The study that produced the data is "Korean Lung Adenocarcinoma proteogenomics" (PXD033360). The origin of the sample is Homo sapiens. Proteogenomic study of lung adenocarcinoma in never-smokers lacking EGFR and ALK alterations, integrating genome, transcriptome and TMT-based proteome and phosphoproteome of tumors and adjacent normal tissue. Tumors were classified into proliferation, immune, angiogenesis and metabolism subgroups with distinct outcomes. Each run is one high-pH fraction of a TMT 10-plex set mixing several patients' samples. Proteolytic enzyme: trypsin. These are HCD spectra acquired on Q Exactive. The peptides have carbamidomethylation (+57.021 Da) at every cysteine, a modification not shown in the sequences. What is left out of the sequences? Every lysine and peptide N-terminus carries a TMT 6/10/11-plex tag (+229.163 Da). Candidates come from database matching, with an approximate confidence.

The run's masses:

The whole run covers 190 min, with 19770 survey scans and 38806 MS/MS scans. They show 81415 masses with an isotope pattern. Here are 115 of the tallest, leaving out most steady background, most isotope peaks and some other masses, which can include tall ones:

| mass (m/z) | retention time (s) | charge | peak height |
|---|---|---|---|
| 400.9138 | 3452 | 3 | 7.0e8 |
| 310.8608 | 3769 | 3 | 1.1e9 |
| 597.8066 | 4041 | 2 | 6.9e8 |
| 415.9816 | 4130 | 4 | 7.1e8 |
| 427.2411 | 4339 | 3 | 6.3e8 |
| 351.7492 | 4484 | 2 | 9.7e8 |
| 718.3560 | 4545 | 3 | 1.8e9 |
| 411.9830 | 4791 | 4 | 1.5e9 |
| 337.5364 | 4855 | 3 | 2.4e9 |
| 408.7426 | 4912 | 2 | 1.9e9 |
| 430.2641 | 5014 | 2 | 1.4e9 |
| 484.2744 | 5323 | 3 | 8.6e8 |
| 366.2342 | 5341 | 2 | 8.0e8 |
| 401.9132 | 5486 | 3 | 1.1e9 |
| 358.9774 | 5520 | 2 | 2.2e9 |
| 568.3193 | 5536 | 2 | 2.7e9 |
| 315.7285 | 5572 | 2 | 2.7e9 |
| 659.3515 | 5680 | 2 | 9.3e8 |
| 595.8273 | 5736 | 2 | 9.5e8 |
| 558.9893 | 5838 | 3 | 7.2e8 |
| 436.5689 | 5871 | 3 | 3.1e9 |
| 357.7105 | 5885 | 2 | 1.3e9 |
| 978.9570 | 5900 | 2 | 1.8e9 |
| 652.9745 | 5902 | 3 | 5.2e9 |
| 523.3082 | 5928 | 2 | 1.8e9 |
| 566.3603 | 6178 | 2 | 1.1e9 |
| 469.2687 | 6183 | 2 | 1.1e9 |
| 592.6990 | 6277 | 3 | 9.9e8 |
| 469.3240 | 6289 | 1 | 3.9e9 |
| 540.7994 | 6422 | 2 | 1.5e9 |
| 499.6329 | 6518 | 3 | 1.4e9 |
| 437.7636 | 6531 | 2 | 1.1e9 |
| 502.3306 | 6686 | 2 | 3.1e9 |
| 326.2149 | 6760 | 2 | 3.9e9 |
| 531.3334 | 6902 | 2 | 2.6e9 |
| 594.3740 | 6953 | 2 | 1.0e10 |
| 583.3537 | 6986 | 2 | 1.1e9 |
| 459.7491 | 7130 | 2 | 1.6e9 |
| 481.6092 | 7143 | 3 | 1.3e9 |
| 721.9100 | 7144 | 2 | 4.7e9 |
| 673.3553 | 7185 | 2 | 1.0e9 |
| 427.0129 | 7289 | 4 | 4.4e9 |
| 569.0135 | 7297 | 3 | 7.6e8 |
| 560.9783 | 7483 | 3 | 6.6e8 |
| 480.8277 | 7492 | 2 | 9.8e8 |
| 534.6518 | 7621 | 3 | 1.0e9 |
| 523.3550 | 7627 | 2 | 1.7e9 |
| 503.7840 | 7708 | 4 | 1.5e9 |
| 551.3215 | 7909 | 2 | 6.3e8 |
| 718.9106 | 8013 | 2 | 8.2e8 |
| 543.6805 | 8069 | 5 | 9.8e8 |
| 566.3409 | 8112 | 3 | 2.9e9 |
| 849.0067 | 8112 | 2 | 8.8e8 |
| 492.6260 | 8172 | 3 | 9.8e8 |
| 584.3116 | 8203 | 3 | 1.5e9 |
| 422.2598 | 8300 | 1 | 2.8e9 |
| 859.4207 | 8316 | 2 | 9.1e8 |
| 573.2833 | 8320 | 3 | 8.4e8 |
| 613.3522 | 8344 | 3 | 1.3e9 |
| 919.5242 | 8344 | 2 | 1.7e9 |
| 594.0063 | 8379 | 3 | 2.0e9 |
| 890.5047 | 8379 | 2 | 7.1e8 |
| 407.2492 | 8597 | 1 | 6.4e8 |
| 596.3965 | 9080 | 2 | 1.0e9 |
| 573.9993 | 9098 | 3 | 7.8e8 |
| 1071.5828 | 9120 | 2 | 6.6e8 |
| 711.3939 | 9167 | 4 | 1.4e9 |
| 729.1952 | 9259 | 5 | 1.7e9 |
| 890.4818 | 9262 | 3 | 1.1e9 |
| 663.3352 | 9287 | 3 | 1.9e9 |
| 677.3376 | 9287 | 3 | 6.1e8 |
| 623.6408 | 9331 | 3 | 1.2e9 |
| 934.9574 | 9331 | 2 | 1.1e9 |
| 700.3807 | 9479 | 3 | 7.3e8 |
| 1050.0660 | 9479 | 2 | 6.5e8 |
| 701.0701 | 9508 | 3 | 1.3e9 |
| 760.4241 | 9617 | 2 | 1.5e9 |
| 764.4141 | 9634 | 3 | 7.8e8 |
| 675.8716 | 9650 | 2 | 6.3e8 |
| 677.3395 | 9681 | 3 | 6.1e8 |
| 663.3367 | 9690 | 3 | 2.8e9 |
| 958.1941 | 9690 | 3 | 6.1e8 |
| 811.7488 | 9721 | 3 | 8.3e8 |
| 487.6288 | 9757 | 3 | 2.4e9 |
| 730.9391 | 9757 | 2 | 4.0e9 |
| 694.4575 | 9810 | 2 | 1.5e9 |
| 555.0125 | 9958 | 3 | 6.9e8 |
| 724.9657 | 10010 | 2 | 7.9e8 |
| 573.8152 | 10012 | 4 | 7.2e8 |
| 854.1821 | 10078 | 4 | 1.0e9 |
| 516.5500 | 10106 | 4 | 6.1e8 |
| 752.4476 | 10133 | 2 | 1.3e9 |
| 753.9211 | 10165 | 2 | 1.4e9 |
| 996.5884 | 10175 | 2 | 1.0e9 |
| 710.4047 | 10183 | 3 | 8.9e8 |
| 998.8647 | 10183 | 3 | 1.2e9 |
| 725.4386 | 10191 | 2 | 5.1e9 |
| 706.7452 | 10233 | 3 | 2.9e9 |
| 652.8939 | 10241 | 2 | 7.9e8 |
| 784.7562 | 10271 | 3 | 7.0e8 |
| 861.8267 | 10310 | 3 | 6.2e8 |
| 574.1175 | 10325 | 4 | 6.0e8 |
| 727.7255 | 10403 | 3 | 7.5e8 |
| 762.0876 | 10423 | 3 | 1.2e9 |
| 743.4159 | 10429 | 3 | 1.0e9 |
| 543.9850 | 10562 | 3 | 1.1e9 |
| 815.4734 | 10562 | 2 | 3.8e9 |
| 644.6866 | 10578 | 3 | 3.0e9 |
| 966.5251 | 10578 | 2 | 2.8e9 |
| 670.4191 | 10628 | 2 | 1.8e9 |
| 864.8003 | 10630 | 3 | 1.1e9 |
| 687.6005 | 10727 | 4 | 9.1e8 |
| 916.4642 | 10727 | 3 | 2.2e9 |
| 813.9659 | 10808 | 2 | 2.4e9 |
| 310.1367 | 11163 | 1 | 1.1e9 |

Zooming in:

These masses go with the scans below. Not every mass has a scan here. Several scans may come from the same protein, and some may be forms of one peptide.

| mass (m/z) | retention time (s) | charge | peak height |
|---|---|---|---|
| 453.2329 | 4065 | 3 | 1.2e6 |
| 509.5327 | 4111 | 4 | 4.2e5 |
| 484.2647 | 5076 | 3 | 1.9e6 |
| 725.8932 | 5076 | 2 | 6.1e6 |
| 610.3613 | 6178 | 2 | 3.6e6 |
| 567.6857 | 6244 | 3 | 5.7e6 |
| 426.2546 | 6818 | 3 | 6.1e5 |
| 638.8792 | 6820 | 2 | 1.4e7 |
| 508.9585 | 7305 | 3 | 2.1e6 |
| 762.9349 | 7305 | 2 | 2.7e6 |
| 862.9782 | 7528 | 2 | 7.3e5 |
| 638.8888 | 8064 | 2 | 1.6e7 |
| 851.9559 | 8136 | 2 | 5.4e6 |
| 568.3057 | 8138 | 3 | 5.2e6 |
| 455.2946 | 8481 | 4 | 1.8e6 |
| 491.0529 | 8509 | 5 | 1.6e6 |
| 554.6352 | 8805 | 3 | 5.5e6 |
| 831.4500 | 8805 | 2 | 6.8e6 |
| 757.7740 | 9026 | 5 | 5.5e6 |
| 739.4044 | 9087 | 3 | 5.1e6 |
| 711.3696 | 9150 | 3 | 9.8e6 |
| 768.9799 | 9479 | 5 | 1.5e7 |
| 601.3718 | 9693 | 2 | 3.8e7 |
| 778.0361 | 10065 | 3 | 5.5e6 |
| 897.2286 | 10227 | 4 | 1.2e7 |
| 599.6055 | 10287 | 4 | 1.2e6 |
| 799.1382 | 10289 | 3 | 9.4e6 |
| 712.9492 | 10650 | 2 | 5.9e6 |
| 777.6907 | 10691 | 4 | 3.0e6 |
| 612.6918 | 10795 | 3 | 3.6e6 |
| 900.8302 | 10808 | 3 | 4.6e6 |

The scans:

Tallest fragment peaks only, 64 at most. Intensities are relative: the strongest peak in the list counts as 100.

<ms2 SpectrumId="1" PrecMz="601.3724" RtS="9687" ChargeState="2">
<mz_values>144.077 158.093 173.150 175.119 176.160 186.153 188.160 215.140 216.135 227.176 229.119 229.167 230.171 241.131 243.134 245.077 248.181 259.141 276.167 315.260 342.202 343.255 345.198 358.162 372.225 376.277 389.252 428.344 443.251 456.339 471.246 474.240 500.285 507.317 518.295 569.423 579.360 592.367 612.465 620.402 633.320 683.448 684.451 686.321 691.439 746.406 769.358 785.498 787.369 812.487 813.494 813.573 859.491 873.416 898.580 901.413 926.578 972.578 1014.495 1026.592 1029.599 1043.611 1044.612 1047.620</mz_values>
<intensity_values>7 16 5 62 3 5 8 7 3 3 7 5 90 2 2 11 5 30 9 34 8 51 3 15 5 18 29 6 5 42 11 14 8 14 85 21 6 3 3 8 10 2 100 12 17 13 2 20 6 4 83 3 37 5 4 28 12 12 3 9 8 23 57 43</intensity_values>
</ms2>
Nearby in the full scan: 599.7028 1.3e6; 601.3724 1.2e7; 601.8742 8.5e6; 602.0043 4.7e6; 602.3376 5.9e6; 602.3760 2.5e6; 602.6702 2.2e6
Explained peaks: b4 684.451 | whole tag 230.171 | y4 518.295 | b5 813.494 | y1 175.119 | b1 343.255 | b2 456.339 | y7 859.491 | a1 315.260 | y2-NH3 259.141 | y3 389.252 | b3 569.423 | a5 785.498 | y1-NH3 158.093 | internal LDE 358.162 | y6 746.406 | b6 926.578 | internal LLDE 471.246 | internal DE 245.077 | y5 633.320 | y2 276.167 | y4-H2O 500.285 | internal LLD 342.202 | internal LD 229.119 | internal IT 215.140 | a2 428.344 | y3-NH3 372.225 | a6 898.580 | precursor-H2O^2+ 592.367 | internal LL 227.176 | internal EI 243.134
First choice: LLLDEITR - 99%
From: E3 ubiquitin-protein ligase RNF213 (RNF213, Q63HN8)

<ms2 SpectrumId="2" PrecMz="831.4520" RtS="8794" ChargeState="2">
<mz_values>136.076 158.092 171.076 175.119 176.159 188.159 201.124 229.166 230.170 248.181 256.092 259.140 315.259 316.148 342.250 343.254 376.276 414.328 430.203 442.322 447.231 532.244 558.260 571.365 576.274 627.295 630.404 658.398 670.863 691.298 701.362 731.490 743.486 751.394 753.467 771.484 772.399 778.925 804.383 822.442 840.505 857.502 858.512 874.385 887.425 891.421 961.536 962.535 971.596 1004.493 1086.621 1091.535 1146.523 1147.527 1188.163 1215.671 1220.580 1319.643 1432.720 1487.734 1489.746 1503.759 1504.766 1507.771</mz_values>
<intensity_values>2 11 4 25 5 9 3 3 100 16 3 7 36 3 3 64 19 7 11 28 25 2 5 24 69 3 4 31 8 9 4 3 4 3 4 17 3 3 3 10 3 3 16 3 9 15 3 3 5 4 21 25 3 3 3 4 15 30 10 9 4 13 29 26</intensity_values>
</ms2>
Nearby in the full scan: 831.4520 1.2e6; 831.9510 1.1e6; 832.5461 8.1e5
Explained peaks: whole tag 230.170 | y5 576.274 | b1 343.254 | a1 315.259 | b4 658.398 | y12 1319.643 | b2 442.322 | y10 1091.535 | y1 175.119 | y4 447.231 | b3 571.365 | b8 1086.621 | b5 771.484 | b6 858.512 | y8 891.421 | y11 1220.580 | y1-NH3 158.092 | y4-NH3 430.203 | precursor-H2O^2+ 822.442 | y6 691.298 | a2 414.328 | y2-NH3 259.140 | y5-H2O 558.260 | b7 971.596 | y9 1004.493 | a5 743.486 | b9 1215.671 | b5-H2O 753.467 | a4 630.404 | internal VES 316.148 | b6-H2O 840.505 | y8-NH3 874.385 | internal SI 201.124 | y7 804.383
First choice: LVESISLDENGTR - 99%
From: E3 ubiquitin-protein ligase RNF213 (RNF213, Q63HN8)

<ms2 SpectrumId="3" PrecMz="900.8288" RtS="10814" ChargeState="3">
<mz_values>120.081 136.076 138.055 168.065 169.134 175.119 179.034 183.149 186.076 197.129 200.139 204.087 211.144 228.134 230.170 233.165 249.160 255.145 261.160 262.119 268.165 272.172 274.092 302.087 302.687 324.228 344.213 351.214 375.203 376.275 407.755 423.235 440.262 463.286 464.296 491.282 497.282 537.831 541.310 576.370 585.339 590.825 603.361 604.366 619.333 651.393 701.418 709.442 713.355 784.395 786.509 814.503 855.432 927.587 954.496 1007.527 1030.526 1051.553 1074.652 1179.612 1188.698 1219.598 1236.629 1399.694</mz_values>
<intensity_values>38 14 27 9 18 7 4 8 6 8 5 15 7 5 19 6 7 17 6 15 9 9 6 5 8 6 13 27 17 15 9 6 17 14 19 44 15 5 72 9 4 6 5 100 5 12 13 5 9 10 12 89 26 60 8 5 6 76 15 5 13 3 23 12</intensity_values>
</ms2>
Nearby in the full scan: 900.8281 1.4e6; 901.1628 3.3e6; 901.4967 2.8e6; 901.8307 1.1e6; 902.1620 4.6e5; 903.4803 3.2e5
Explained peaks: b3 604.366 | b5 814.503 | y11 1051.553 | y5 541.310 | b6 927.587 | b2 491.282 | Imm-F 120.081 | y9 855.432 | y13 1236.629 | whole tag 230.170 | internal PV-CO 169.134 | internal LFN 375.203 | y4 440.262 | y2-NH3 255.145 | internal FN 262.119 | b7 1074.652 | Imm-Y 136.076 | a2 463.286 | b4 701.418 | b1 344.213 | b8 1188.698 | a5 786.509 | y14 1399.694 | y8 784.395 | y7 713.355 | y2 272.172 | a3 576.370 | internal PVA 268.165 | internal PV 197.129 | y10 954.496 | internal LP-CO 183.149 | y1 175.119 | internal LP 211.144 | internal FL 261.160 | y4-NH3 423.235 | internal FL-CO 233.165 | internal LPI 324.228 | y12 1179.612 | internal NL 228.134 | internal NL-CO 200.139 | internal PILFN 585.339 | y13-NH3 1219.598
First choice: NFLPILFNLYGQPVAAGDTPAPR - 99%
From: RRP12-like protein (RRP12, Q5JTH9)

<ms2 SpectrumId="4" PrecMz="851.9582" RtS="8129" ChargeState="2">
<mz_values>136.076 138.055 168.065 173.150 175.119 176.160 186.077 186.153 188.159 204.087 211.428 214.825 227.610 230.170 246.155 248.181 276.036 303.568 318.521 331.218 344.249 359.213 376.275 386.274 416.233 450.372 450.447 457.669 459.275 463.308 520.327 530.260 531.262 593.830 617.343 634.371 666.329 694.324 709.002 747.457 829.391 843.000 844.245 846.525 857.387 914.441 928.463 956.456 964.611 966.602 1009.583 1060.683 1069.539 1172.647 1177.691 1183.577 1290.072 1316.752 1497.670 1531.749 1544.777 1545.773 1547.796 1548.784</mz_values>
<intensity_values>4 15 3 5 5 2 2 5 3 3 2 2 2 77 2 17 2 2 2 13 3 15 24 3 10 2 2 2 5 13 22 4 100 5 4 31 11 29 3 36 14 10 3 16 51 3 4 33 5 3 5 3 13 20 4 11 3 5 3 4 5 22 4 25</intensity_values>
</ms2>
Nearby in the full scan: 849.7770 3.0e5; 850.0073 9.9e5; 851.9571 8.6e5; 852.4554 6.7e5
Explained peaks: b3 531.262 | whole tag 230.170 | b5 857.387 | y5 747.457 | b6 956.456 | y4 634.371 | b4 694.324 | y1 376.275 | y3 520.327 | y8 1172.647 | y6 846.525 | b1 359.213 | a5 829.391 | y2 463.308 | a1 331.218 | b7 1069.539 | b8 1183.577 | a4 666.329 | b2 416.233 | y7 1009.583 | a6 928.463 | Imm-Y 136.076 | y4-NH3 617.343
First choice: EGDYYVLNGSK - 99%
From: Short/branched chain specific acyl-CoA dehydrogenase, mitochondrial (ACADSB, P45954)

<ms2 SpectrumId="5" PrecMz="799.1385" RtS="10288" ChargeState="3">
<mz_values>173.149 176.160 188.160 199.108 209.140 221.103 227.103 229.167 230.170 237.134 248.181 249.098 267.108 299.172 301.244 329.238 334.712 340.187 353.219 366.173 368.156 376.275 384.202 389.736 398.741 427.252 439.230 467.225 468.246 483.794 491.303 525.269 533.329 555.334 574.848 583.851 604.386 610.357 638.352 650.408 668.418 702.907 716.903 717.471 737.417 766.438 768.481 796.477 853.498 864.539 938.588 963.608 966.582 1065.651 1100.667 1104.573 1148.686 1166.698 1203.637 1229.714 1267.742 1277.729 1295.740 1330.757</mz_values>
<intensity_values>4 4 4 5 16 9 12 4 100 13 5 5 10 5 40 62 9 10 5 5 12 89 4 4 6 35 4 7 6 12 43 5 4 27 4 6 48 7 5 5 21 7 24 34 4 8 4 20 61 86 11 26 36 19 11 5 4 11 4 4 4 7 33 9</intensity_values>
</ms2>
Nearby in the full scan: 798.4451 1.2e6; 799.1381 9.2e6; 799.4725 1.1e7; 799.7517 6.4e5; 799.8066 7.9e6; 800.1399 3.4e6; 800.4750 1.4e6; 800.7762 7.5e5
Explained peaks: whole tag 230.170 | y1 376.275 | y5 864.539 | b1 329.238 | b6 853.498 | y3 604.386 | y2 491.303 | a1 301.244 | b7 966.582 | y4 717.471 | b10 1295.740 | b3 555.334 | y6 963.608 | b11^2+ 716.903 | b4 668.418 | b5 796.477 | b8 1065.651 | internal HV-CO 209.140 | internal HV 237.134 | internal TEH 368.156 | internal PE 227.103 | b9 1166.698 | a7 938.588 | y7 1100.667 | internal EH 267.108 | internal PEL 340.187 | y9 1330.757 | b12^2+ 766.438 | b10-H2O 1277.729 | internal VTEH 467.225 | internal PELQ 468.246 | internal PELQG 525.269 | internal EH-H2O 249.098 | internal LQG 299.172 | internal PELQGL 638.352 | internal PE-CO 199.108 | b4-H2O 650.408 | internal HVF 384.202 | y8 1229.714 | a10 1267.742 | a5 768.481 | b9-H2O 1148.686
First choice: VPELQGLVTEHVFLLDK - 99%
From: E3 ubiquitin-protein ligase RNF213 (RNF213, Q63HN8)

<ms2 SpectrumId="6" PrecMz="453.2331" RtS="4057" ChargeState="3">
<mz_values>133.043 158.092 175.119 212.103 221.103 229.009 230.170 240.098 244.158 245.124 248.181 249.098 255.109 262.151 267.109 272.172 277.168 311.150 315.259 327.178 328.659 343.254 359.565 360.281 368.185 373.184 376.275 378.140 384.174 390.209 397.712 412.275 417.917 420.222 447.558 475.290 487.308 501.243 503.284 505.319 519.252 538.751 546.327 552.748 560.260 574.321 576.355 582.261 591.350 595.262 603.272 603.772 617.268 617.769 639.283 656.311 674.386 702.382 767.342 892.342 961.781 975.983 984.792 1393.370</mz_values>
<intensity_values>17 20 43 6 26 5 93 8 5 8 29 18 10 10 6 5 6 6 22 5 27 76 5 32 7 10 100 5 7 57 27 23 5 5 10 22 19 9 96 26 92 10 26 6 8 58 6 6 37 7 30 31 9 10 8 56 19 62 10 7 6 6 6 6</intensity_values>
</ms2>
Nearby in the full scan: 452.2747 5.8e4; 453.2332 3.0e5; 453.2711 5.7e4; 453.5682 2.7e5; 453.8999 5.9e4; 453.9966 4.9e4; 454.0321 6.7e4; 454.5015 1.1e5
Explained peaks: b2 503.284 | whole tag 230.170 | y4 519.252 | b1 343.254 | b4 702.382 | b3 574.321 | y3 390.209 | y5 656.311 | y1 175.119 | y5^2+ 328.659 | a3 546.327 | a2 475.290 | a1 315.259 | y1-NH3 158.092 | a4 674.386 | internal HE-H2O 249.098 | Imm-C(cam) 133.043 | y3-NH3 373.184 | precursor-NH3^3+ 447.558 | y2 262.151 | y6-NH3 767.342 | y4-H2O 501.243 | y5-NH3 639.283 | y2-NH3 245.124 | y6-NH3^2+ 384.174 | internal HE 267.109 | b5^2+ 420.222
First choice: ICAQHEQSR - 99%
From: Platelet-activating factor acetylhydrolase 2, cytoplasmic (PAFAH2, Q99487)

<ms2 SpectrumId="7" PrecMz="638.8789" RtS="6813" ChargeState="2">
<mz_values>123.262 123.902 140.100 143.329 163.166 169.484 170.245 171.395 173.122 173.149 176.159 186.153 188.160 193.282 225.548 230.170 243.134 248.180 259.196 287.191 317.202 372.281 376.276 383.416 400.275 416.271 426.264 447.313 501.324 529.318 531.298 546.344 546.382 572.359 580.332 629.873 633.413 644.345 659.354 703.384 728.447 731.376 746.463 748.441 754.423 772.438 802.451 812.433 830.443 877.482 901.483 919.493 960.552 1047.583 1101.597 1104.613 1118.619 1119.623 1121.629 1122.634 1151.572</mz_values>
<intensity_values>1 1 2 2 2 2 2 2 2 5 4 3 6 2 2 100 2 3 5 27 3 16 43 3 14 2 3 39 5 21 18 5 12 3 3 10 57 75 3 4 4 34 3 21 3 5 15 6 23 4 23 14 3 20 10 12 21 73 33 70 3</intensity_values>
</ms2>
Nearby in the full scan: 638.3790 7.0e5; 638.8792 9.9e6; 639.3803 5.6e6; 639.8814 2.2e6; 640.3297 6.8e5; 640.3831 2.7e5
Explained peaks: whole tag 230.170 | b4 644.345 | y4 633.413 | y1 376.276 | y2 447.313 | b5 731.376 | b1 287.191 | b7 901.483 | b6 830.443 | b3 529.318 | y5 748.441 | a2 372.281 | a6 802.451 | b2 400.275 | y3 546.382 | precursor-H2O^2+ 629.873 | b6-H2O 812.433 | a1 259.196 | a3 501.324 | y6 877.482 | a5 703.384 | internal LE 243.134
First choice: GLEDSVAK - 99%
From: E3 ubiquitin-protein ligase RNF213 (RNF213, Q63HN8)

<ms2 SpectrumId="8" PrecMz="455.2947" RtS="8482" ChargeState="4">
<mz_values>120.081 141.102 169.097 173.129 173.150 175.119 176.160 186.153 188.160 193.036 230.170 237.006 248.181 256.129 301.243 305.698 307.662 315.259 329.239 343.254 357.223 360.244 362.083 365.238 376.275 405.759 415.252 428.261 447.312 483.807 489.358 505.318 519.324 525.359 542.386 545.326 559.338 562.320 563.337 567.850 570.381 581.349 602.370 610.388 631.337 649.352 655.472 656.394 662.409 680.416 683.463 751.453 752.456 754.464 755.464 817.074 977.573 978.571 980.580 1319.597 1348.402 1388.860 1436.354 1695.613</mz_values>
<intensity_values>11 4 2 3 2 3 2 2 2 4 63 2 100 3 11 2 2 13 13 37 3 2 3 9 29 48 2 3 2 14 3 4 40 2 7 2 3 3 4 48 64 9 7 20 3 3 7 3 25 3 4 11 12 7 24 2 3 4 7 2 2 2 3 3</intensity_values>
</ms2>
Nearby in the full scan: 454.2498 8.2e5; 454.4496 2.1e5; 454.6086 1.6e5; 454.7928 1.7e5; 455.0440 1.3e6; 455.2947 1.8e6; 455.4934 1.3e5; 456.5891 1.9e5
Explained peaks: b3 570.381 | whole tag 230.170 | y8^2+ 567.850 | y7^2+ 519.324 | b1 343.254 | y1 376.275 | y3 610.388 | y6^2+ 483.807 | a1 315.259 | a3 542.386 | a4 655.472 | b4 683.463 | y8-NH3^2+ 559.338 | internal PAS 256.129 | internal ASLR 428.261 | internal SLR 357.223 | y3^2+ 305.698
First choice: LLNLPASLRPHK via the M+1 peak - 99%
From: Trafficking protein particle complex subunit 9 (TRAPPC9, Q96Q05)

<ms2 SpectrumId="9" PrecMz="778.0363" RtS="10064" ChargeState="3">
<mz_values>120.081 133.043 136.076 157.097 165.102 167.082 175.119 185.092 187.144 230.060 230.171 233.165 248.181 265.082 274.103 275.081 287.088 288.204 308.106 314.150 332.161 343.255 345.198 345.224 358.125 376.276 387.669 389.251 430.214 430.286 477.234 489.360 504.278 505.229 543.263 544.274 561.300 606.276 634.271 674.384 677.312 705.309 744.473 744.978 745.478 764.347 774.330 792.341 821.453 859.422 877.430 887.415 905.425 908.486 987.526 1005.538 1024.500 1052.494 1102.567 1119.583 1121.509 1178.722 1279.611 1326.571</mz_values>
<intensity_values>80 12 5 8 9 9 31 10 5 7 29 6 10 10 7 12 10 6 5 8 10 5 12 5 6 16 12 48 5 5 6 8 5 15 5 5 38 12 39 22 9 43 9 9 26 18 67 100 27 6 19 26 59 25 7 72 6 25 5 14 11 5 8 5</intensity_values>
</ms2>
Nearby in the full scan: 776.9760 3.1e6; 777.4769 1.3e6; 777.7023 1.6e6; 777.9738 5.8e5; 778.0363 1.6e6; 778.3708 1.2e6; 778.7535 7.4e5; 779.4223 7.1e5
Explained peaks: b5 792.341 | Imm-F 120.081 | y9 1005.538 | b5-H2O 774.330 | b6 905.425 | y3 389.251 | b4 705.309 | b3 634.271 | y5 561.300 | y1 175.119 | whole tag 230.171 | y7 821.453 | b6-H2O 887.415 | b7 1052.494 | y8 908.486 | y6 674.384 | a6 877.430 | a5 764.347 | b2 505.229 | y10 1119.583 | a3 606.276 | b1 345.198 | internal CN 275.081 | Imm-C(cam) 133.043 | internal PS 185.092 | internal PSF 332.161 | a4 677.312 | internal PS-H2O 167.082 | internal PSF-H2O 314.150 | internal PS-CO 157.097 | y11 1279.611 | internal GDT 274.103 | y9-H2O 987.526 | y2 288.204 | a7 1024.500 | a2 477.234 | b9 1326.571 | y5-NH3 544.274 | internal FC 308.106 | y4 504.278
First choice: DCEASLFCNPSFIGDTLR via the M+1 peak - 99%
From: E3 ubiquitin-protein ligase RNF213 (RNF213, Q63HN8)

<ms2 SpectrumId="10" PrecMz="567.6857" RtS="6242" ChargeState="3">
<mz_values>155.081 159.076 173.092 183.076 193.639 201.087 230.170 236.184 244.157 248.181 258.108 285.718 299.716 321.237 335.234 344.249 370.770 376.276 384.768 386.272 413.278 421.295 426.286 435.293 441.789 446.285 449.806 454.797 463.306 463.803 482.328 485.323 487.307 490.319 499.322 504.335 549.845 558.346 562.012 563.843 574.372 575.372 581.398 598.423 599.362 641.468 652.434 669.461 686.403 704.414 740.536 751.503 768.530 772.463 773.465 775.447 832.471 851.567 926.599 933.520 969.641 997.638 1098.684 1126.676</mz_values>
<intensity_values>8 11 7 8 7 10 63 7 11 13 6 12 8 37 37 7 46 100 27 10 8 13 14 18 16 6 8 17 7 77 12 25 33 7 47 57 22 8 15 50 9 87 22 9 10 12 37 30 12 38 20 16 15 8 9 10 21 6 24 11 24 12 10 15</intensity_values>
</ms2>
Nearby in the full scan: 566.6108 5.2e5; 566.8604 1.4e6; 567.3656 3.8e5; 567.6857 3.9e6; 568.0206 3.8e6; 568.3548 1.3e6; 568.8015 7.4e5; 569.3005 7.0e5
Explained peaks: y1 376.276 | y3 575.372 | b7^2+ 463.803 | whole tag 230.170 | y2 504.335 | b9^2+ 563.843 | b8^2+ 499.322 | y4 704.414 | b4^2+ 335.234 | b4-NH3 652.434 | y2-NH3 487.307 | b4 669.461 | b5^2+ 384.768 | a8 969.641 | b7 926.599 | b3-NH3 581.398 | y6 832.471 | a5 740.536 | b6^2+ 435.293 | b7-H2O^2+ 454.797 | b5-NH3 751.503 | b5 768.530 | b9 1126.676 | precursor-NH3^3+ 562.012 | b6-H2O^2+ 426.286 | y4-H2O 686.403 | b8 997.638 | b2-NH3 482.328 | a4 641.468 | y2-NH3^2+ 244.157 | y7 933.520 | internal TG 159.076 | y5 775.447 | internal AE 201.087 | a9 1098.684 | b10^2+ 599.362 | b1 386.272 | b3 598.423 | y3-NH3 558.346 | internal AE-H2O 183.076 | b3^2+ 299.716 | internal AE-CO 173.092 | b1^2+ 193.639 | b8-H2O^2+ 490.319 | b6-H2O 851.567 | internal GAE 258.108
First choice: RIVAVTGAEAQK - 99%
From: Alanine--tRNA ligase, cytoplasmic (AARS1, P49588)

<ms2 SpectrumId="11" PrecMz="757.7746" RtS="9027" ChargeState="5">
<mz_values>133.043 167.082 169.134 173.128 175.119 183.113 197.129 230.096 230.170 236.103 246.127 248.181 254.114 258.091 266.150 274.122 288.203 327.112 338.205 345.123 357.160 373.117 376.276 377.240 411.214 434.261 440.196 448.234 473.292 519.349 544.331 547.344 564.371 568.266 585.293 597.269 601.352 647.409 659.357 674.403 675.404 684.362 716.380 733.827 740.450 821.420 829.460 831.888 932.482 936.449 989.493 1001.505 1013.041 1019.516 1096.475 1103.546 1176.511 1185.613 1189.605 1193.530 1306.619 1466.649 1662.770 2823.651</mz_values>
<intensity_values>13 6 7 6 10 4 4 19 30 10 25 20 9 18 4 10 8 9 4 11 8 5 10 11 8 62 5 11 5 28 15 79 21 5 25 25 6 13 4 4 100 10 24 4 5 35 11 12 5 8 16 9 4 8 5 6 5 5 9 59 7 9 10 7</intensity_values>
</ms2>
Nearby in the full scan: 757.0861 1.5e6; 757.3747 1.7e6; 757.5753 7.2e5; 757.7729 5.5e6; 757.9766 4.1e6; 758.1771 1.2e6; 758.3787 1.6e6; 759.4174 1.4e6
Explained peaks: b4 675.404 | b3 547.344 | b2 434.261 | y9 1193.530 | y6 821.420 | whole tag 230.170 | a3 519.349 | y9^2+ 597.269 | y4 585.293 | internal IC-CO 246.127 | internal PC-CO 230.096 | internal PC 258.091 | internal DAK 544.331 | Imm-C(cam) 133.043 | a4 647.409 | y13^2+ 831.888 | y3 448.234 | internal PCS 345.123 | b1 377.240 | y1 175.119 | y13 1662.770 | y5 684.362 | internal IC 274.122 | internal PCS-H2O 327.112 | b7-H2O 1001.505 | y11 1466.649 | y6^2+ 411.214 | internal PVC 357.160 | y7 936.449 | y2 288.203 | b7 1019.516 | internal PV-CO 169.134 | y10 1306.619 | internal GDAK 601.352 | y16^2+ 1103.546 | y4-NH3 568.266 | y9-NH3 1176.511 | y8 1096.475 | internal KD 473.292 | internal PCD 373.117 | b6 932.482 | y11^2+ 733.827 | internal PV 197.129 | internal DAKD 659.357
First choice: FGIQPCSICLGDAKDPVCLPCDHVHCLR via the M+2 peak - 99%
From: E3 ubiquitin-protein ligase RNF213 (RNF213, Q63HN8)

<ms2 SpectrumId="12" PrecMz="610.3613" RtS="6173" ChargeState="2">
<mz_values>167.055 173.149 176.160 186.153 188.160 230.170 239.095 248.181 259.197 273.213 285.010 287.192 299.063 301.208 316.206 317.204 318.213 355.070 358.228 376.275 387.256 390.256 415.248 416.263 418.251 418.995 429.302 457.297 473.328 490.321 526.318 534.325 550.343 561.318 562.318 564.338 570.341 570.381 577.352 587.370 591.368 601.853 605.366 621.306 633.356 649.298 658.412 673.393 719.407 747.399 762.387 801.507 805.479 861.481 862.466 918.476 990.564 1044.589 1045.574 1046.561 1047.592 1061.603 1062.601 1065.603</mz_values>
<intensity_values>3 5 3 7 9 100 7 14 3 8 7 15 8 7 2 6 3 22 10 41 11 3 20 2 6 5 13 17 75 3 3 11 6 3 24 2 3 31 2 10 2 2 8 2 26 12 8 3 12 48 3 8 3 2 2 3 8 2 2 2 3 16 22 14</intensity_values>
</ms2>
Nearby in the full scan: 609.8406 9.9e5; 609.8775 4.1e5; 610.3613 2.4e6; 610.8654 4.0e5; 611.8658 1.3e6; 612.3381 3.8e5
Explained peaks: whole tag 230.170 | y2 473.328 | b5 747.399 | y1 376.275 | b4 633.356 | b3 562.318 | b2 415.248 | b1 287.192 | a5 719.407 | a3 534.325 | a2 387.256 | y3 587.370 | y4 658.412 | y3-NH3 570.341 | y5 805.479 | a1 259.197 | precursor-NH3^2+ 601.853
First choice: GQFANPK - 99%
From: Trafficking protein particle complex subunit 9 (TRAPPC9, Q96Q05)

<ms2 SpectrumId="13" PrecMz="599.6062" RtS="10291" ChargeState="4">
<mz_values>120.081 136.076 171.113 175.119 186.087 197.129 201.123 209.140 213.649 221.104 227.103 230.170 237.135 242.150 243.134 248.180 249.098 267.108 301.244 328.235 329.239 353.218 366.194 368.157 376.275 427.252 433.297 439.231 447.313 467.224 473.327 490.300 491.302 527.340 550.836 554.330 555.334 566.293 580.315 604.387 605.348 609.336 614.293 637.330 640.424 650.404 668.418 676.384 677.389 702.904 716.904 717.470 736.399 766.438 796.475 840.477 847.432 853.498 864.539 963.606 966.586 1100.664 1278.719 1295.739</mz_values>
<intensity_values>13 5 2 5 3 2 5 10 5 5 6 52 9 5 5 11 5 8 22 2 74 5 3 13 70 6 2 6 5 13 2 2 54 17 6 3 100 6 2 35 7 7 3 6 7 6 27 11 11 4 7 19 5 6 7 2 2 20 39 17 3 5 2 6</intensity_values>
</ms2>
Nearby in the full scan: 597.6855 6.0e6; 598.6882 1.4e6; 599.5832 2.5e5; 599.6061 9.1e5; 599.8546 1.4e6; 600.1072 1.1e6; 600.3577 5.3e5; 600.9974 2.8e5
Same neutral mass as scan 5, in a different charge state and at about the same time. Shared peaks include that scan's b12^2+, y1, y2, y3, y4, y5, y6 and y7.
Explained peaks: b3 555.334 | b1 329.239 | y1 376.275 | y2 491.302 | whole tag 230.170 | y5 864.539 | y3 604.387 | b4 668.418 | a1 301.244 | b6 853.498 | y4 717.470 | y6 963.606 | a3 527.340 | internal TEH 368.157 | internal VTEH 467.224 | Imm-F 120.081 | internal HV-CO 209.140 | internal HV 237.135 | internal EH 267.108 | b5 796.475 | b11^2+ 716.904 | a4 640.424 | b12^2+ 766.438 | y7^2+ 550.836 | b4-H2O 650.404 | b10 1295.739 | internal PE 227.103 | internal LQ 242.150 | internal EL 243.134 | internal VT 201.123 | y7 1100.664 | internal EH-H2O 249.098 | internal QG 186.087 | b7 966.586 | internal GL 171.113 | b10-NH3 1278.719
First choice: VPELQGLVTEHVFLLDK - 99%
From: E3 ubiquitin-protein ligase RNF213 (RNF213, Q63HN8)

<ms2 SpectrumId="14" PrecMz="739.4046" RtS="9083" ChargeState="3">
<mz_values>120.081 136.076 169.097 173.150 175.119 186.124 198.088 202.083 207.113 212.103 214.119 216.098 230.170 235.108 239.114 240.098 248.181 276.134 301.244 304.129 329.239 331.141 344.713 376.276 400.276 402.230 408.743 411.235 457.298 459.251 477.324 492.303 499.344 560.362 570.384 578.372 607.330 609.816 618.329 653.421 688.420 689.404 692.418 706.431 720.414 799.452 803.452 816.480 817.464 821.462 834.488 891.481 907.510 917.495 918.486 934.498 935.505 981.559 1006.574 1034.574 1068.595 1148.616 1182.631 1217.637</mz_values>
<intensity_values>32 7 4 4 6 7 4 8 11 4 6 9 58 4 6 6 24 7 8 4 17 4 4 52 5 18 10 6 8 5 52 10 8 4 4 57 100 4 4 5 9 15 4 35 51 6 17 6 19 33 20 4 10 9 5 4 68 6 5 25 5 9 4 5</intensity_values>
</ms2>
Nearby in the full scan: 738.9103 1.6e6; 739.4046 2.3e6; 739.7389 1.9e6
Explained peaks: b3 607.330 | b6 935.505 | whole tag 230.170 | y3 578.372 | y1 376.276 | y2 477.324 | b4 720.414 | y4 706.431 | b5 821.462 | Imm-F 120.081 | b7 1034.574 | y5 834.488 | y5-NH3 817.464 | b5-H2O 803.452 | b1 329.239 | y4-NH3 689.404 | internal SF-CO 207.113 | a6 907.510 | y5-H2O^2+ 408.743 | b2 492.303 | b8 1148.616 | b6-H2O 917.495 | y4-H2O 688.420 | internal TN 216.098 | internal NS 202.083 | a1 301.244 | internal NV-CO 186.124 | Imm-Y 136.076 | internal FQ 276.134 | internal NV 214.119 | y5-H2O 816.480 | y6 981.559 | y7 1068.595 | a7 1006.574 | b9-H2O 1217.637 | b6-NH3 918.486 | y3-H2O 560.362 | y8 1182.631 | internal TN-H2O 198.088 | internal SF 235.108 | a4 692.418 | y4-H2O^2+ 344.713
First choice: VYDITNVNSFQQTTK - 99%
From: Ras-related protein Rab-6A (RAB6A, P20340) (or a close relative)

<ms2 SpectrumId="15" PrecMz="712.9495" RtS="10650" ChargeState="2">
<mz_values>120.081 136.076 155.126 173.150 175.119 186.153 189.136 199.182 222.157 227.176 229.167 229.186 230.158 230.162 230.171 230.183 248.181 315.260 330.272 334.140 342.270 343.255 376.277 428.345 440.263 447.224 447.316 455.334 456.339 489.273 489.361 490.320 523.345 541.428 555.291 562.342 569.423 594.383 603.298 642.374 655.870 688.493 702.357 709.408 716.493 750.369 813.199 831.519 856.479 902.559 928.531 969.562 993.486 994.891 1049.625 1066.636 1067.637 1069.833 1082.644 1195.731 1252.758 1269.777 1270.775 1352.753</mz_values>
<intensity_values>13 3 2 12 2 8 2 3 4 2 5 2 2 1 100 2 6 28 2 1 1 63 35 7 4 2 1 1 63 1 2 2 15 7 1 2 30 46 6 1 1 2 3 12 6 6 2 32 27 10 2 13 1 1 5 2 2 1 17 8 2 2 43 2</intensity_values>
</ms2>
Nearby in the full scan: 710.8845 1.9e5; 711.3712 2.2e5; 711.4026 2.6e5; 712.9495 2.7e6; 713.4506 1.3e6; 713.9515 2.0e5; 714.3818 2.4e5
Explained peaks: whole tag 230.171 | b1 343.255 | b2 456.339 | y1 376.277 | b3 569.423 | a1 315.260 | y5 856.479 | y7 1082.644 | Imm-F 120.081 | y6 969.562 | y4 709.408 | a3 541.428 | a2 428.345 | b4 716.493 | b7 1049.625 | internal IL-CO 199.182 | a4 688.493 | internal IL 227.176 | internal M[+15.9949]VS 334.140
First choice: LILFM[+15.9949]VSK - 98%
From: Beta-alanine-activating enzyme (AASDH, Q4L235)

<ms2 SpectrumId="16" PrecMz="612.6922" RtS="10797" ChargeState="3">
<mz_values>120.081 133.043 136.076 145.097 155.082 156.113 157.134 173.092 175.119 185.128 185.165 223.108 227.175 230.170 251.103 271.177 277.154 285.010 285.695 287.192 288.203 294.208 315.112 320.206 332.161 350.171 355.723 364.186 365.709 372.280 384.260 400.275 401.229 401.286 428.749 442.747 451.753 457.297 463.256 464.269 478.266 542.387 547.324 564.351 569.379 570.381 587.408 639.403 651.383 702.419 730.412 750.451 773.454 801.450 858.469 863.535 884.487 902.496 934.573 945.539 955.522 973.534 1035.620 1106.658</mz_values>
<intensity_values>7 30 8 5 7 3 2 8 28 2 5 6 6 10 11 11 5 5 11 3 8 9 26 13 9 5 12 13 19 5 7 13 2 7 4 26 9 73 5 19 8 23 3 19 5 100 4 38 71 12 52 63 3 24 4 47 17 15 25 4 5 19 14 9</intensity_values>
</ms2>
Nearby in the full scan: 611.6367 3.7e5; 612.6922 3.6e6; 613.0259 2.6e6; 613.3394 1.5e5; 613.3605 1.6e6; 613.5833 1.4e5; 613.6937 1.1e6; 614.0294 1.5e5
Explained peaks: b4 570.381 | b3 457.297 | y5 651.383 | y6 750.451 | b5 730.412 | y7 863.535 | Imm-C(cam) 133.043 | y1 175.119 | y8 934.573 | b6 801.450 | a4 542.387 | b8 973.534 | y4 564.351 | b7-H2O 884.487 | b7 902.496 | y9 1035.620 | internal SYL 364.186 | b2 400.275 | a5 702.419 | internal SY 251.103 | y2-NH3 271.177 | whole tag 230.170 | internal VSY-H2O 332.161 | y10 1106.658 | internal AT 173.092 | y2 288.203 | Imm-Y 136.076 | internal AT-H2O 155.082 | y3-NH3 384.260 | y3 401.286 | internal SY-CO 223.108 | internal LI 227.175 | internal LVSY 463.256 | b8-H2O 955.522 | internal AT-CO 145.097 | internal VSY 350.171 | a2 372.280 | internal YL 277.154 | a8 945.539 | b1 287.192 | y4-NH3 547.324 | a6 773.454 | internal AL 185.128 | internal AL-CO 157.134
First choice: GLGLCATALVSYLIR - 99%
From: E3 ubiquitin-protein ligase RNF213 (RNF213, Q63HN8)

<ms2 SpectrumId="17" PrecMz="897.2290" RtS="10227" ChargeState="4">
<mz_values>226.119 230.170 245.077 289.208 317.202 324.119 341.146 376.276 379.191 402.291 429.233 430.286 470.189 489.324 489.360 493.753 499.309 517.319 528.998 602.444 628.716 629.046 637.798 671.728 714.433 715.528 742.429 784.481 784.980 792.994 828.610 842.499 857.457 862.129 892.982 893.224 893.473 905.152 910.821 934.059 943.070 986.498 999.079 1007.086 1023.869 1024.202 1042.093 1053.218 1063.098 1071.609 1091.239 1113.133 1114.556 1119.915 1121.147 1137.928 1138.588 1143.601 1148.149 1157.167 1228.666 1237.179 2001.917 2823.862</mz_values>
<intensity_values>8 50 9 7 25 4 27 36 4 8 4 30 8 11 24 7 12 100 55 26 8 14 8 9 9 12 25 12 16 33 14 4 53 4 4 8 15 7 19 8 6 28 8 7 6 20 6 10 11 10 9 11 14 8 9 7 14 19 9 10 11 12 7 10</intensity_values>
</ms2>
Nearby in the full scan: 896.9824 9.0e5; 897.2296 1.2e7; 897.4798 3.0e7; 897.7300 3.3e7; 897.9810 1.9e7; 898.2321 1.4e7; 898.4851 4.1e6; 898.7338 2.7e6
Explained peaks: b3 517.319 | y10^3+ 528.998 | b6 857.457 | whole tag 230.170 | y1 376.276 | y10^2+ 792.994 | b2 430.286 | b7 986.498 | internal PQD 341.146 | y3 602.444 | b1 317.202 | b5 742.429 | y2 489.360 | y23^3+ 13C 1024.202 | y10-NH3^2+ 13C 784.980 | y13^3+ 13C 629.046 | y5 828.610 | b8 1114.556 | y4 715.528 | b3-H2O 499.309 | y10-NH3^2+ 784.481 | y15-NH3^2+ 1063.098 | a3 489.324 | y15^2+ 1071.609 | a5 714.433 | internal DE 245.077 | y17-NH3^2+ 1148.149 | y16^2+ 1121.147 | y14^3+ 671.728 | a2 402.291 | internal PQ 226.119 | y13-NH3^2+ 934.059 | internal PQDE 470.189 | y13^3+ 628.716 | y14^2+ 1007.086 | b16 2001.917 | a1 289.208 | y23^3+ 1023.869 | precursor-NH3^4+ 892.982
First choice: SLSPQDEQCAVEEALDWRREELLLLK - 99%
From: E3 ubiquitin-protein ligase RNF213 (RNF213, Q63HN8)

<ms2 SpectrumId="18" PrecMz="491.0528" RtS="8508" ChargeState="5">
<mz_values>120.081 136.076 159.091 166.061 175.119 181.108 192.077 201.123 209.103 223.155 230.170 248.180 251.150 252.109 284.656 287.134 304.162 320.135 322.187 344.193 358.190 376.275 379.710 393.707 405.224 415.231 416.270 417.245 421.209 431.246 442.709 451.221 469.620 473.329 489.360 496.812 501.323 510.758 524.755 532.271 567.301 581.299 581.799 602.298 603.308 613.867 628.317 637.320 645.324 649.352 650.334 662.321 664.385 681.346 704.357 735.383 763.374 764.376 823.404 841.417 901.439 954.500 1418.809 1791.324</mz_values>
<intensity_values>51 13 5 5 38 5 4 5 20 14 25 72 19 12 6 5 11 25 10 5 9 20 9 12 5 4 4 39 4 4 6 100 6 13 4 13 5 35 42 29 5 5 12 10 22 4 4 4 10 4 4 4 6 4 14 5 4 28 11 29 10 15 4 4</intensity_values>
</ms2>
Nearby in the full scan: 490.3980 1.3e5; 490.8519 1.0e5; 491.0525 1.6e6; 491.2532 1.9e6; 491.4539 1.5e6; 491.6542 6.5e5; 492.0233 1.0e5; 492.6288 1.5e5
Explained peaks: b6^2+ 451.221 | Imm-F 120.081 | b7^2+ 524.755 | y3 417.245 | y1 175.119 | y4 532.271 | y7 841.417 | whole tag 230.170 | y5 603.308 | internal AH 209.103 | internal HL 251.150 | y8 954.500 | internal HL-CO 223.155 | y6 704.357 | y10^2+ 581.799 | b5^2+ 393.707 | y2 304.162 | y7-H2O 823.404 | internal AHL 322.187 | b6 901.439 | b9^2+ 645.324 | b4^2+ 358.190 | b3^2+ 284.656 | b6-NH3^2+ 442.709 | internal AH-CO 181.108 | y2-NH3 287.134 | b8^2+ 581.299 | y11-NH3^2+ 637.320 | y7^2+ 421.209
First choice: HNSFADFLQAHLHTADLER - 99%
From: E3 ubiquitin-protein ligase RNF213 (RNF213, Q63HN8)

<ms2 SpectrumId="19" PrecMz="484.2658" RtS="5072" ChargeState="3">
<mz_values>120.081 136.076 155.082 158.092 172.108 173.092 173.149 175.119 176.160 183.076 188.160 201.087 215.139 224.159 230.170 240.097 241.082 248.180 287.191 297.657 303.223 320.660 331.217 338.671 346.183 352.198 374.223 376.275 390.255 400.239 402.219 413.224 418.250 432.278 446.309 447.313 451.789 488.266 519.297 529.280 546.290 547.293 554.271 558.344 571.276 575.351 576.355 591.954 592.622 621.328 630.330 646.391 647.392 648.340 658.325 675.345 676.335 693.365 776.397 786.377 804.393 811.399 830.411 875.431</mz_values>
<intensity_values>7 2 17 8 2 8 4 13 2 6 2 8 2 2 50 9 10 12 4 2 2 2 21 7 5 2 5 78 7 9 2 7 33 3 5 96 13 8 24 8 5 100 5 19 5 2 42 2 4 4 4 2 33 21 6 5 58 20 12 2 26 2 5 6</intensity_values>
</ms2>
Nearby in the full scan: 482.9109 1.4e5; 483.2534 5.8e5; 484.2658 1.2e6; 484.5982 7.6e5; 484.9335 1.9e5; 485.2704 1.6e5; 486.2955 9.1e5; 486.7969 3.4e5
Explained peaks: b3 547.293 | y2 447.313 | y1 376.275 | b4 676.335 | whole tag 230.170 | y3 576.355 | b2 418.250 | y4 647.392 | b5 804.393 | a3 519.297 | a4 648.340 | b1 331.217 | y3-H2O 558.344 | a5 776.397 | b2-H2O 400.239 | b3-H2O 529.280 | internal AE-CO 173.092 | internal AE 201.087 | a2 390.255 | b4-H2O 658.325 | internal AE-H2O 183.076 | b6 875.431 | b5-H2O 786.377 | a1 303.223 | y2^2+ 224.159
First choice: TSEEQAEAK - 99%
From: Geranylgeranyl transferase type-2 subunit alpha (RABGGTA, Q92696)

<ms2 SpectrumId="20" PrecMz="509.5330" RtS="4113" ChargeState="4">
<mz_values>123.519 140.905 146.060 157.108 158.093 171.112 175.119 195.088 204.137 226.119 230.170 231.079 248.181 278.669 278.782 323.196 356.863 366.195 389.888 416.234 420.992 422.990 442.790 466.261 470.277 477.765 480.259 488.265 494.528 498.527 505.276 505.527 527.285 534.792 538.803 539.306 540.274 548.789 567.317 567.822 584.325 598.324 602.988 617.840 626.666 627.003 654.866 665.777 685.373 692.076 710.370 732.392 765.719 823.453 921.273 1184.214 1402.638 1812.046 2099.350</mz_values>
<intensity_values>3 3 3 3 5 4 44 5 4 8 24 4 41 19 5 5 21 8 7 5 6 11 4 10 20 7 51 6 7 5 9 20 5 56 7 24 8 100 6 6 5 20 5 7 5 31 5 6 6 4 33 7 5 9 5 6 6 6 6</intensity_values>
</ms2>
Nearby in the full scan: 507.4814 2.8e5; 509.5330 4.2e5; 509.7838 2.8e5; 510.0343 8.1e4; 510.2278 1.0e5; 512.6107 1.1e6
Explained peaks: b8^2+ 548.789 | b7^2+ 480.259 | y1 175.119 | y6-NH3 710.370 | whole tag 230.170 | y4-NH3 539.306 | y8^2+ 470.277 | precursor-NH3^4+ 13C 505.527 | b9^2+ 598.324 | y4^2+ 278.669 | precursor-NH3^4+ 505.276 | y7-NH3 823.453 | b8^3+ 366.195 | b8-NH3^2+ 540.274 | internal PQ 226.119 | y11^2+ 617.840 | y13^2+ 732.392 | y9^2+ 538.803 | y10^2+ 13C 567.822 | y10^2+ 567.317 | b2 416.234 | b10^2+ 654.866 | y1-NH3 158.093 | internal GH 195.088 | internal LG 171.112 | y1-H2O 157.108
First choice: ADRTQTGHVLGNPQRR - 99%
From: E3 ubiquitin-protein ligase RNF213 (RNF213, Q63HN8)

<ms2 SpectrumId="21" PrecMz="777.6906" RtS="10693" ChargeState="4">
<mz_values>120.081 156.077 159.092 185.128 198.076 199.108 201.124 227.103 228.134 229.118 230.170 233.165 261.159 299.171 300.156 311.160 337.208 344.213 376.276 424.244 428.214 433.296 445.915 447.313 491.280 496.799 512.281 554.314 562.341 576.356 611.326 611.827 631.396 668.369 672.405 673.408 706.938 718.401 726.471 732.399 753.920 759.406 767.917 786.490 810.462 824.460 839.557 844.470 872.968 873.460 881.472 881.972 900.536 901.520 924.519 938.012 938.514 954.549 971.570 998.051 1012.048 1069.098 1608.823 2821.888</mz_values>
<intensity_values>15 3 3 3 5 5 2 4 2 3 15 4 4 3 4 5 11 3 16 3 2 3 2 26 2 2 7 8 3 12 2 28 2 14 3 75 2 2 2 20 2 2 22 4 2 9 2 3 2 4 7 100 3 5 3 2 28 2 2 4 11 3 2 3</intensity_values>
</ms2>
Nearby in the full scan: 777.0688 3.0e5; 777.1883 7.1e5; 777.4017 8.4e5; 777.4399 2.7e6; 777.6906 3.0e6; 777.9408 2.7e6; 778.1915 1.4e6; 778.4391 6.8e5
Explained peaks: b12^2+ 881.972 | y4 673.408 | b7^2+ 611.827 | b13^2+ 938.514 | y2 447.313 | b10^2+ 767.917 | b9^2+ 732.399 | y1 376.276 | Imm-F 120.081 | whole tag 230.170 | b8^2+ 668.369 | y3 576.356 | y4^2+ 337.208 | b14^2+ 1012.048 | b11^2+ 824.460 | b6^2+ 554.314 | internal PE-CO 199.108 | internal IF-CO 233.165 | internal IF 261.159 | y5 786.490 | b12-NH3^2+ 873.460 | internal ALD 300.156 | internal PE 227.103 | y6 900.536 | internal LAN 299.171 | internal DI 229.118 | internal AL 185.128 | b1 344.213 | y7 971.570 | internal DI-CO 201.124 | b5^2+ 496.799 | b10-NH3^2+ 759.406 | internal NL 228.134 | y7-NH3 954.549 | internal DIQA 428.214 | b12-H2O^2+ 872.968 | b2 491.280
First choice: NFSGKDDIQALDIFLANLPEAK via the M+1 peak - 99%
From: E3 ubiquitin-protein ligase RNF213 (RNF213, Q63HN8)

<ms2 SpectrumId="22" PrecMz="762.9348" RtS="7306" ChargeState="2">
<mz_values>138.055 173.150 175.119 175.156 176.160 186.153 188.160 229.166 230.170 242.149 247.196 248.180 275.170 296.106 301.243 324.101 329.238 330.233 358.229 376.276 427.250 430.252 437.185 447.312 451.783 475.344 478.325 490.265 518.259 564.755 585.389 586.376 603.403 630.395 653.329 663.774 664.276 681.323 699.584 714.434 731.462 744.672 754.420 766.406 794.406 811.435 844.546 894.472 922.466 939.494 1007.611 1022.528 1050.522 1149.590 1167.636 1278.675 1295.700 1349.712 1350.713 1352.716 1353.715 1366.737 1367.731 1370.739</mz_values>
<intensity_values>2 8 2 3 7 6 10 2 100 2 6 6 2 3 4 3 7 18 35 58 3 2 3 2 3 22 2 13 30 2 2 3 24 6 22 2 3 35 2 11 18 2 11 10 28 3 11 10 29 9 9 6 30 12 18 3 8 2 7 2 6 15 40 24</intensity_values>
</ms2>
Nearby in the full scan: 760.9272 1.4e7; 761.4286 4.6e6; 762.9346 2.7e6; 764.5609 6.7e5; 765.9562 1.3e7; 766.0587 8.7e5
Explained peaks: whole tag 230.170 | y1 376.276 | b3 681.323 | b1 358.229 | b6 1050.522 | b2 518.259 | b5 922.466 | b4 794.406 | y3 603.403 | a3 653.329 | y2 475.344 | a1 330.233 | y4 731.462 | y7 1167.636 | a2 490.265 | b7 1149.590 | y5 844.546 | precursor-NH3^2+ 754.420 | y4-NH3 714.434 | a5 894.472 | y6 1007.611 | a6 1022.528 | internal CY 324.101 | internal CY-CO 296.106 | y3-NH3 586.376 | internal CYL 437.185 | internal LQ 242.149 | y3-H2O 585.389
First choice: QCYLQQVK - 99%
From: E3 ubiquitin-protein ligase RNF213 (RNF213, Q63HN8)

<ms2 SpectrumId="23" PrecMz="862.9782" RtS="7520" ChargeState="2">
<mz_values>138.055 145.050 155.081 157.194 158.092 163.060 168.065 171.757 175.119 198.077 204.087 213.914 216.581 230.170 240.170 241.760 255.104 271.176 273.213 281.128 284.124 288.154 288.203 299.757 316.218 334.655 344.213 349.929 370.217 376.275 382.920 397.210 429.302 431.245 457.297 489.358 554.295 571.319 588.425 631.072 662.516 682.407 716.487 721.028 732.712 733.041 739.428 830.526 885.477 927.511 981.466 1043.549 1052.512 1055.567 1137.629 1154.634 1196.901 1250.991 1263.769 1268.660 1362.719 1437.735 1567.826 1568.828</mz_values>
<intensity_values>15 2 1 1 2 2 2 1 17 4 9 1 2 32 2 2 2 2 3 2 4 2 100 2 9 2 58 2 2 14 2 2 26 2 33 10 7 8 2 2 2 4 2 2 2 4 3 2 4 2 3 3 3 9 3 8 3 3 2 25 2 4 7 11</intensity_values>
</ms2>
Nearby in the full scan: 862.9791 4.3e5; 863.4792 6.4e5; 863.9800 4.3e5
Explained peaks: y2 288.203 | b1 344.213 | b2 457.297 | whole tag 230.170 | a2 429.302 | y12 1268.660 | y1 175.119 | a1 316.218 | b8 1055.567 | b9 1154.634 | y5 571.319 | y5-NH3 554.295 | b4 682.407 | internal PAD 284.124 | y8 885.477 | y10 1043.549 | b5 739.428 | internal PADL 397.210 | y1-NH3 158.092 | b7 927.511 | y2-NH3 271.176
First choice: NLPQGTSQVPADLR - 99%
From: Guanylate cyclase soluble subunit alpha-2 (GUCY1A2, P33402)

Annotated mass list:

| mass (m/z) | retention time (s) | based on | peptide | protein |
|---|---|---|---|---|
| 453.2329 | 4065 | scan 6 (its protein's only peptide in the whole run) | ICAQHEQSR | PAFAH2 (rests on one peptide) |
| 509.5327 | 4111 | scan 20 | ADRTQTGHVLGNPQRR | RNF213 |
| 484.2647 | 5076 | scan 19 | TSEEQAEAK | RABGGTA |
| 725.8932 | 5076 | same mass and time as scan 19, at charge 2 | TSEEQAEAK | RABGGTA |
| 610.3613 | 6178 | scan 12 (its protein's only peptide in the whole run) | GQFANPK | TRAPPC9 (rests on one peptide) |
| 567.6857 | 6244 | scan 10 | RIVAVTGAEAQK | AARS1 |
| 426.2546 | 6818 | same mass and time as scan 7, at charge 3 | GLEDSVAK | RNF213 |
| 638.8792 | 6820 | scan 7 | GLEDSVAK | RNF213 |
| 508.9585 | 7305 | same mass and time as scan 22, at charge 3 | QCYLQQVK | RNF213 |
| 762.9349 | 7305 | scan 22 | QCYLQQVK | RNF213 |
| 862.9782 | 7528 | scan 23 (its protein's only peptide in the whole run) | NLPQGTSQVPADLR | GUCY1A2 (rests on one peptide) |
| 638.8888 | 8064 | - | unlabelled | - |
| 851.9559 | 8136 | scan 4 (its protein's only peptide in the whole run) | EGDYYVLNGSK | ACADSB (rests on one peptide) |
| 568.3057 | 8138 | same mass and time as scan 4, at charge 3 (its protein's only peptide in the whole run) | EGDYYVLNGSK | ACADSB (rests on one peptide) |
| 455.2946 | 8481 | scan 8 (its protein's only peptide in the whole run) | LLNLPASLRPHK via the M+1 peak | TRAPPC9 (rests on one peptide) |
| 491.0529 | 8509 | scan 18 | HNSFADFLQAHLHTADLER | RNF213 |
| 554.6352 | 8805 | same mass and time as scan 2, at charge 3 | LVESISLDENGTR | RNF213 |
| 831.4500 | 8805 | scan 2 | LVESISLDENGTR | RNF213 |
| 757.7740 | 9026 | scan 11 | FGIQPCSICLGDAKDPVCLPCDHVHCLR via the M+2 peak | RNF213 |
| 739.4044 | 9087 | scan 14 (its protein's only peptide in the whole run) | VYDITNVNSFQQTTK | RAB6A (or a close relative) (rests on one peptide) |
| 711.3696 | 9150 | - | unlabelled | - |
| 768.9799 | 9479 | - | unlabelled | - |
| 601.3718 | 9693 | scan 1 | LLLDEITR | RNF213 |
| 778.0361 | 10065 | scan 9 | DCEASLFCNPSFIGDTLR via the M+1 peak | RNF213 |
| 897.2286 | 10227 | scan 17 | SLSPQDEQCAVEEALDWRREELLLLK | RNF213 |
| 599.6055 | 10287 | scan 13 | VPELQGLVTEHVFLLDK | RNF213 |
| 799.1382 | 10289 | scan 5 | VPELQGLVTEHVFLLDK | RNF213 |
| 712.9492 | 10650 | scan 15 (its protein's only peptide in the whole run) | LILFM[+15.9949]VSK | AASDH (rests on one peptide) |
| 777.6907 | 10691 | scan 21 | NFSGKDDIQALDIFLANLPEAK via the M+1 peak | RNF213 |
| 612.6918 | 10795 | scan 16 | GLGLCATALVSYLIR | RNF213 |
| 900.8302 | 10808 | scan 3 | NFLPILFNLYGQPVAAGDTPAPR | RRP12 |

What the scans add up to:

- Scans 1, 2, 5, 7, 9, 11, 13, 16, 17, 18, 20, 21 and 22: 12 peptides of E3 ubiquitin-protein ligase RNF213 (RNF213, Q63HN8). These scans cover residues 986-993, 1126-1151, 2228-2245, 2601-2613, 2720-2727, 2986-3007, 3293-3311, 3941-3957, 3992-4019, 4257-4264, 4550-4565 and 4875-4889 of its 5207 residues.
- Scans 8 and 12: 2 peptides of Trafficking protein particle complex subunit 9 (TRAPPC9, Q96Q05). These scans cover residues 545-556 and 958-964 of its 1148 residues.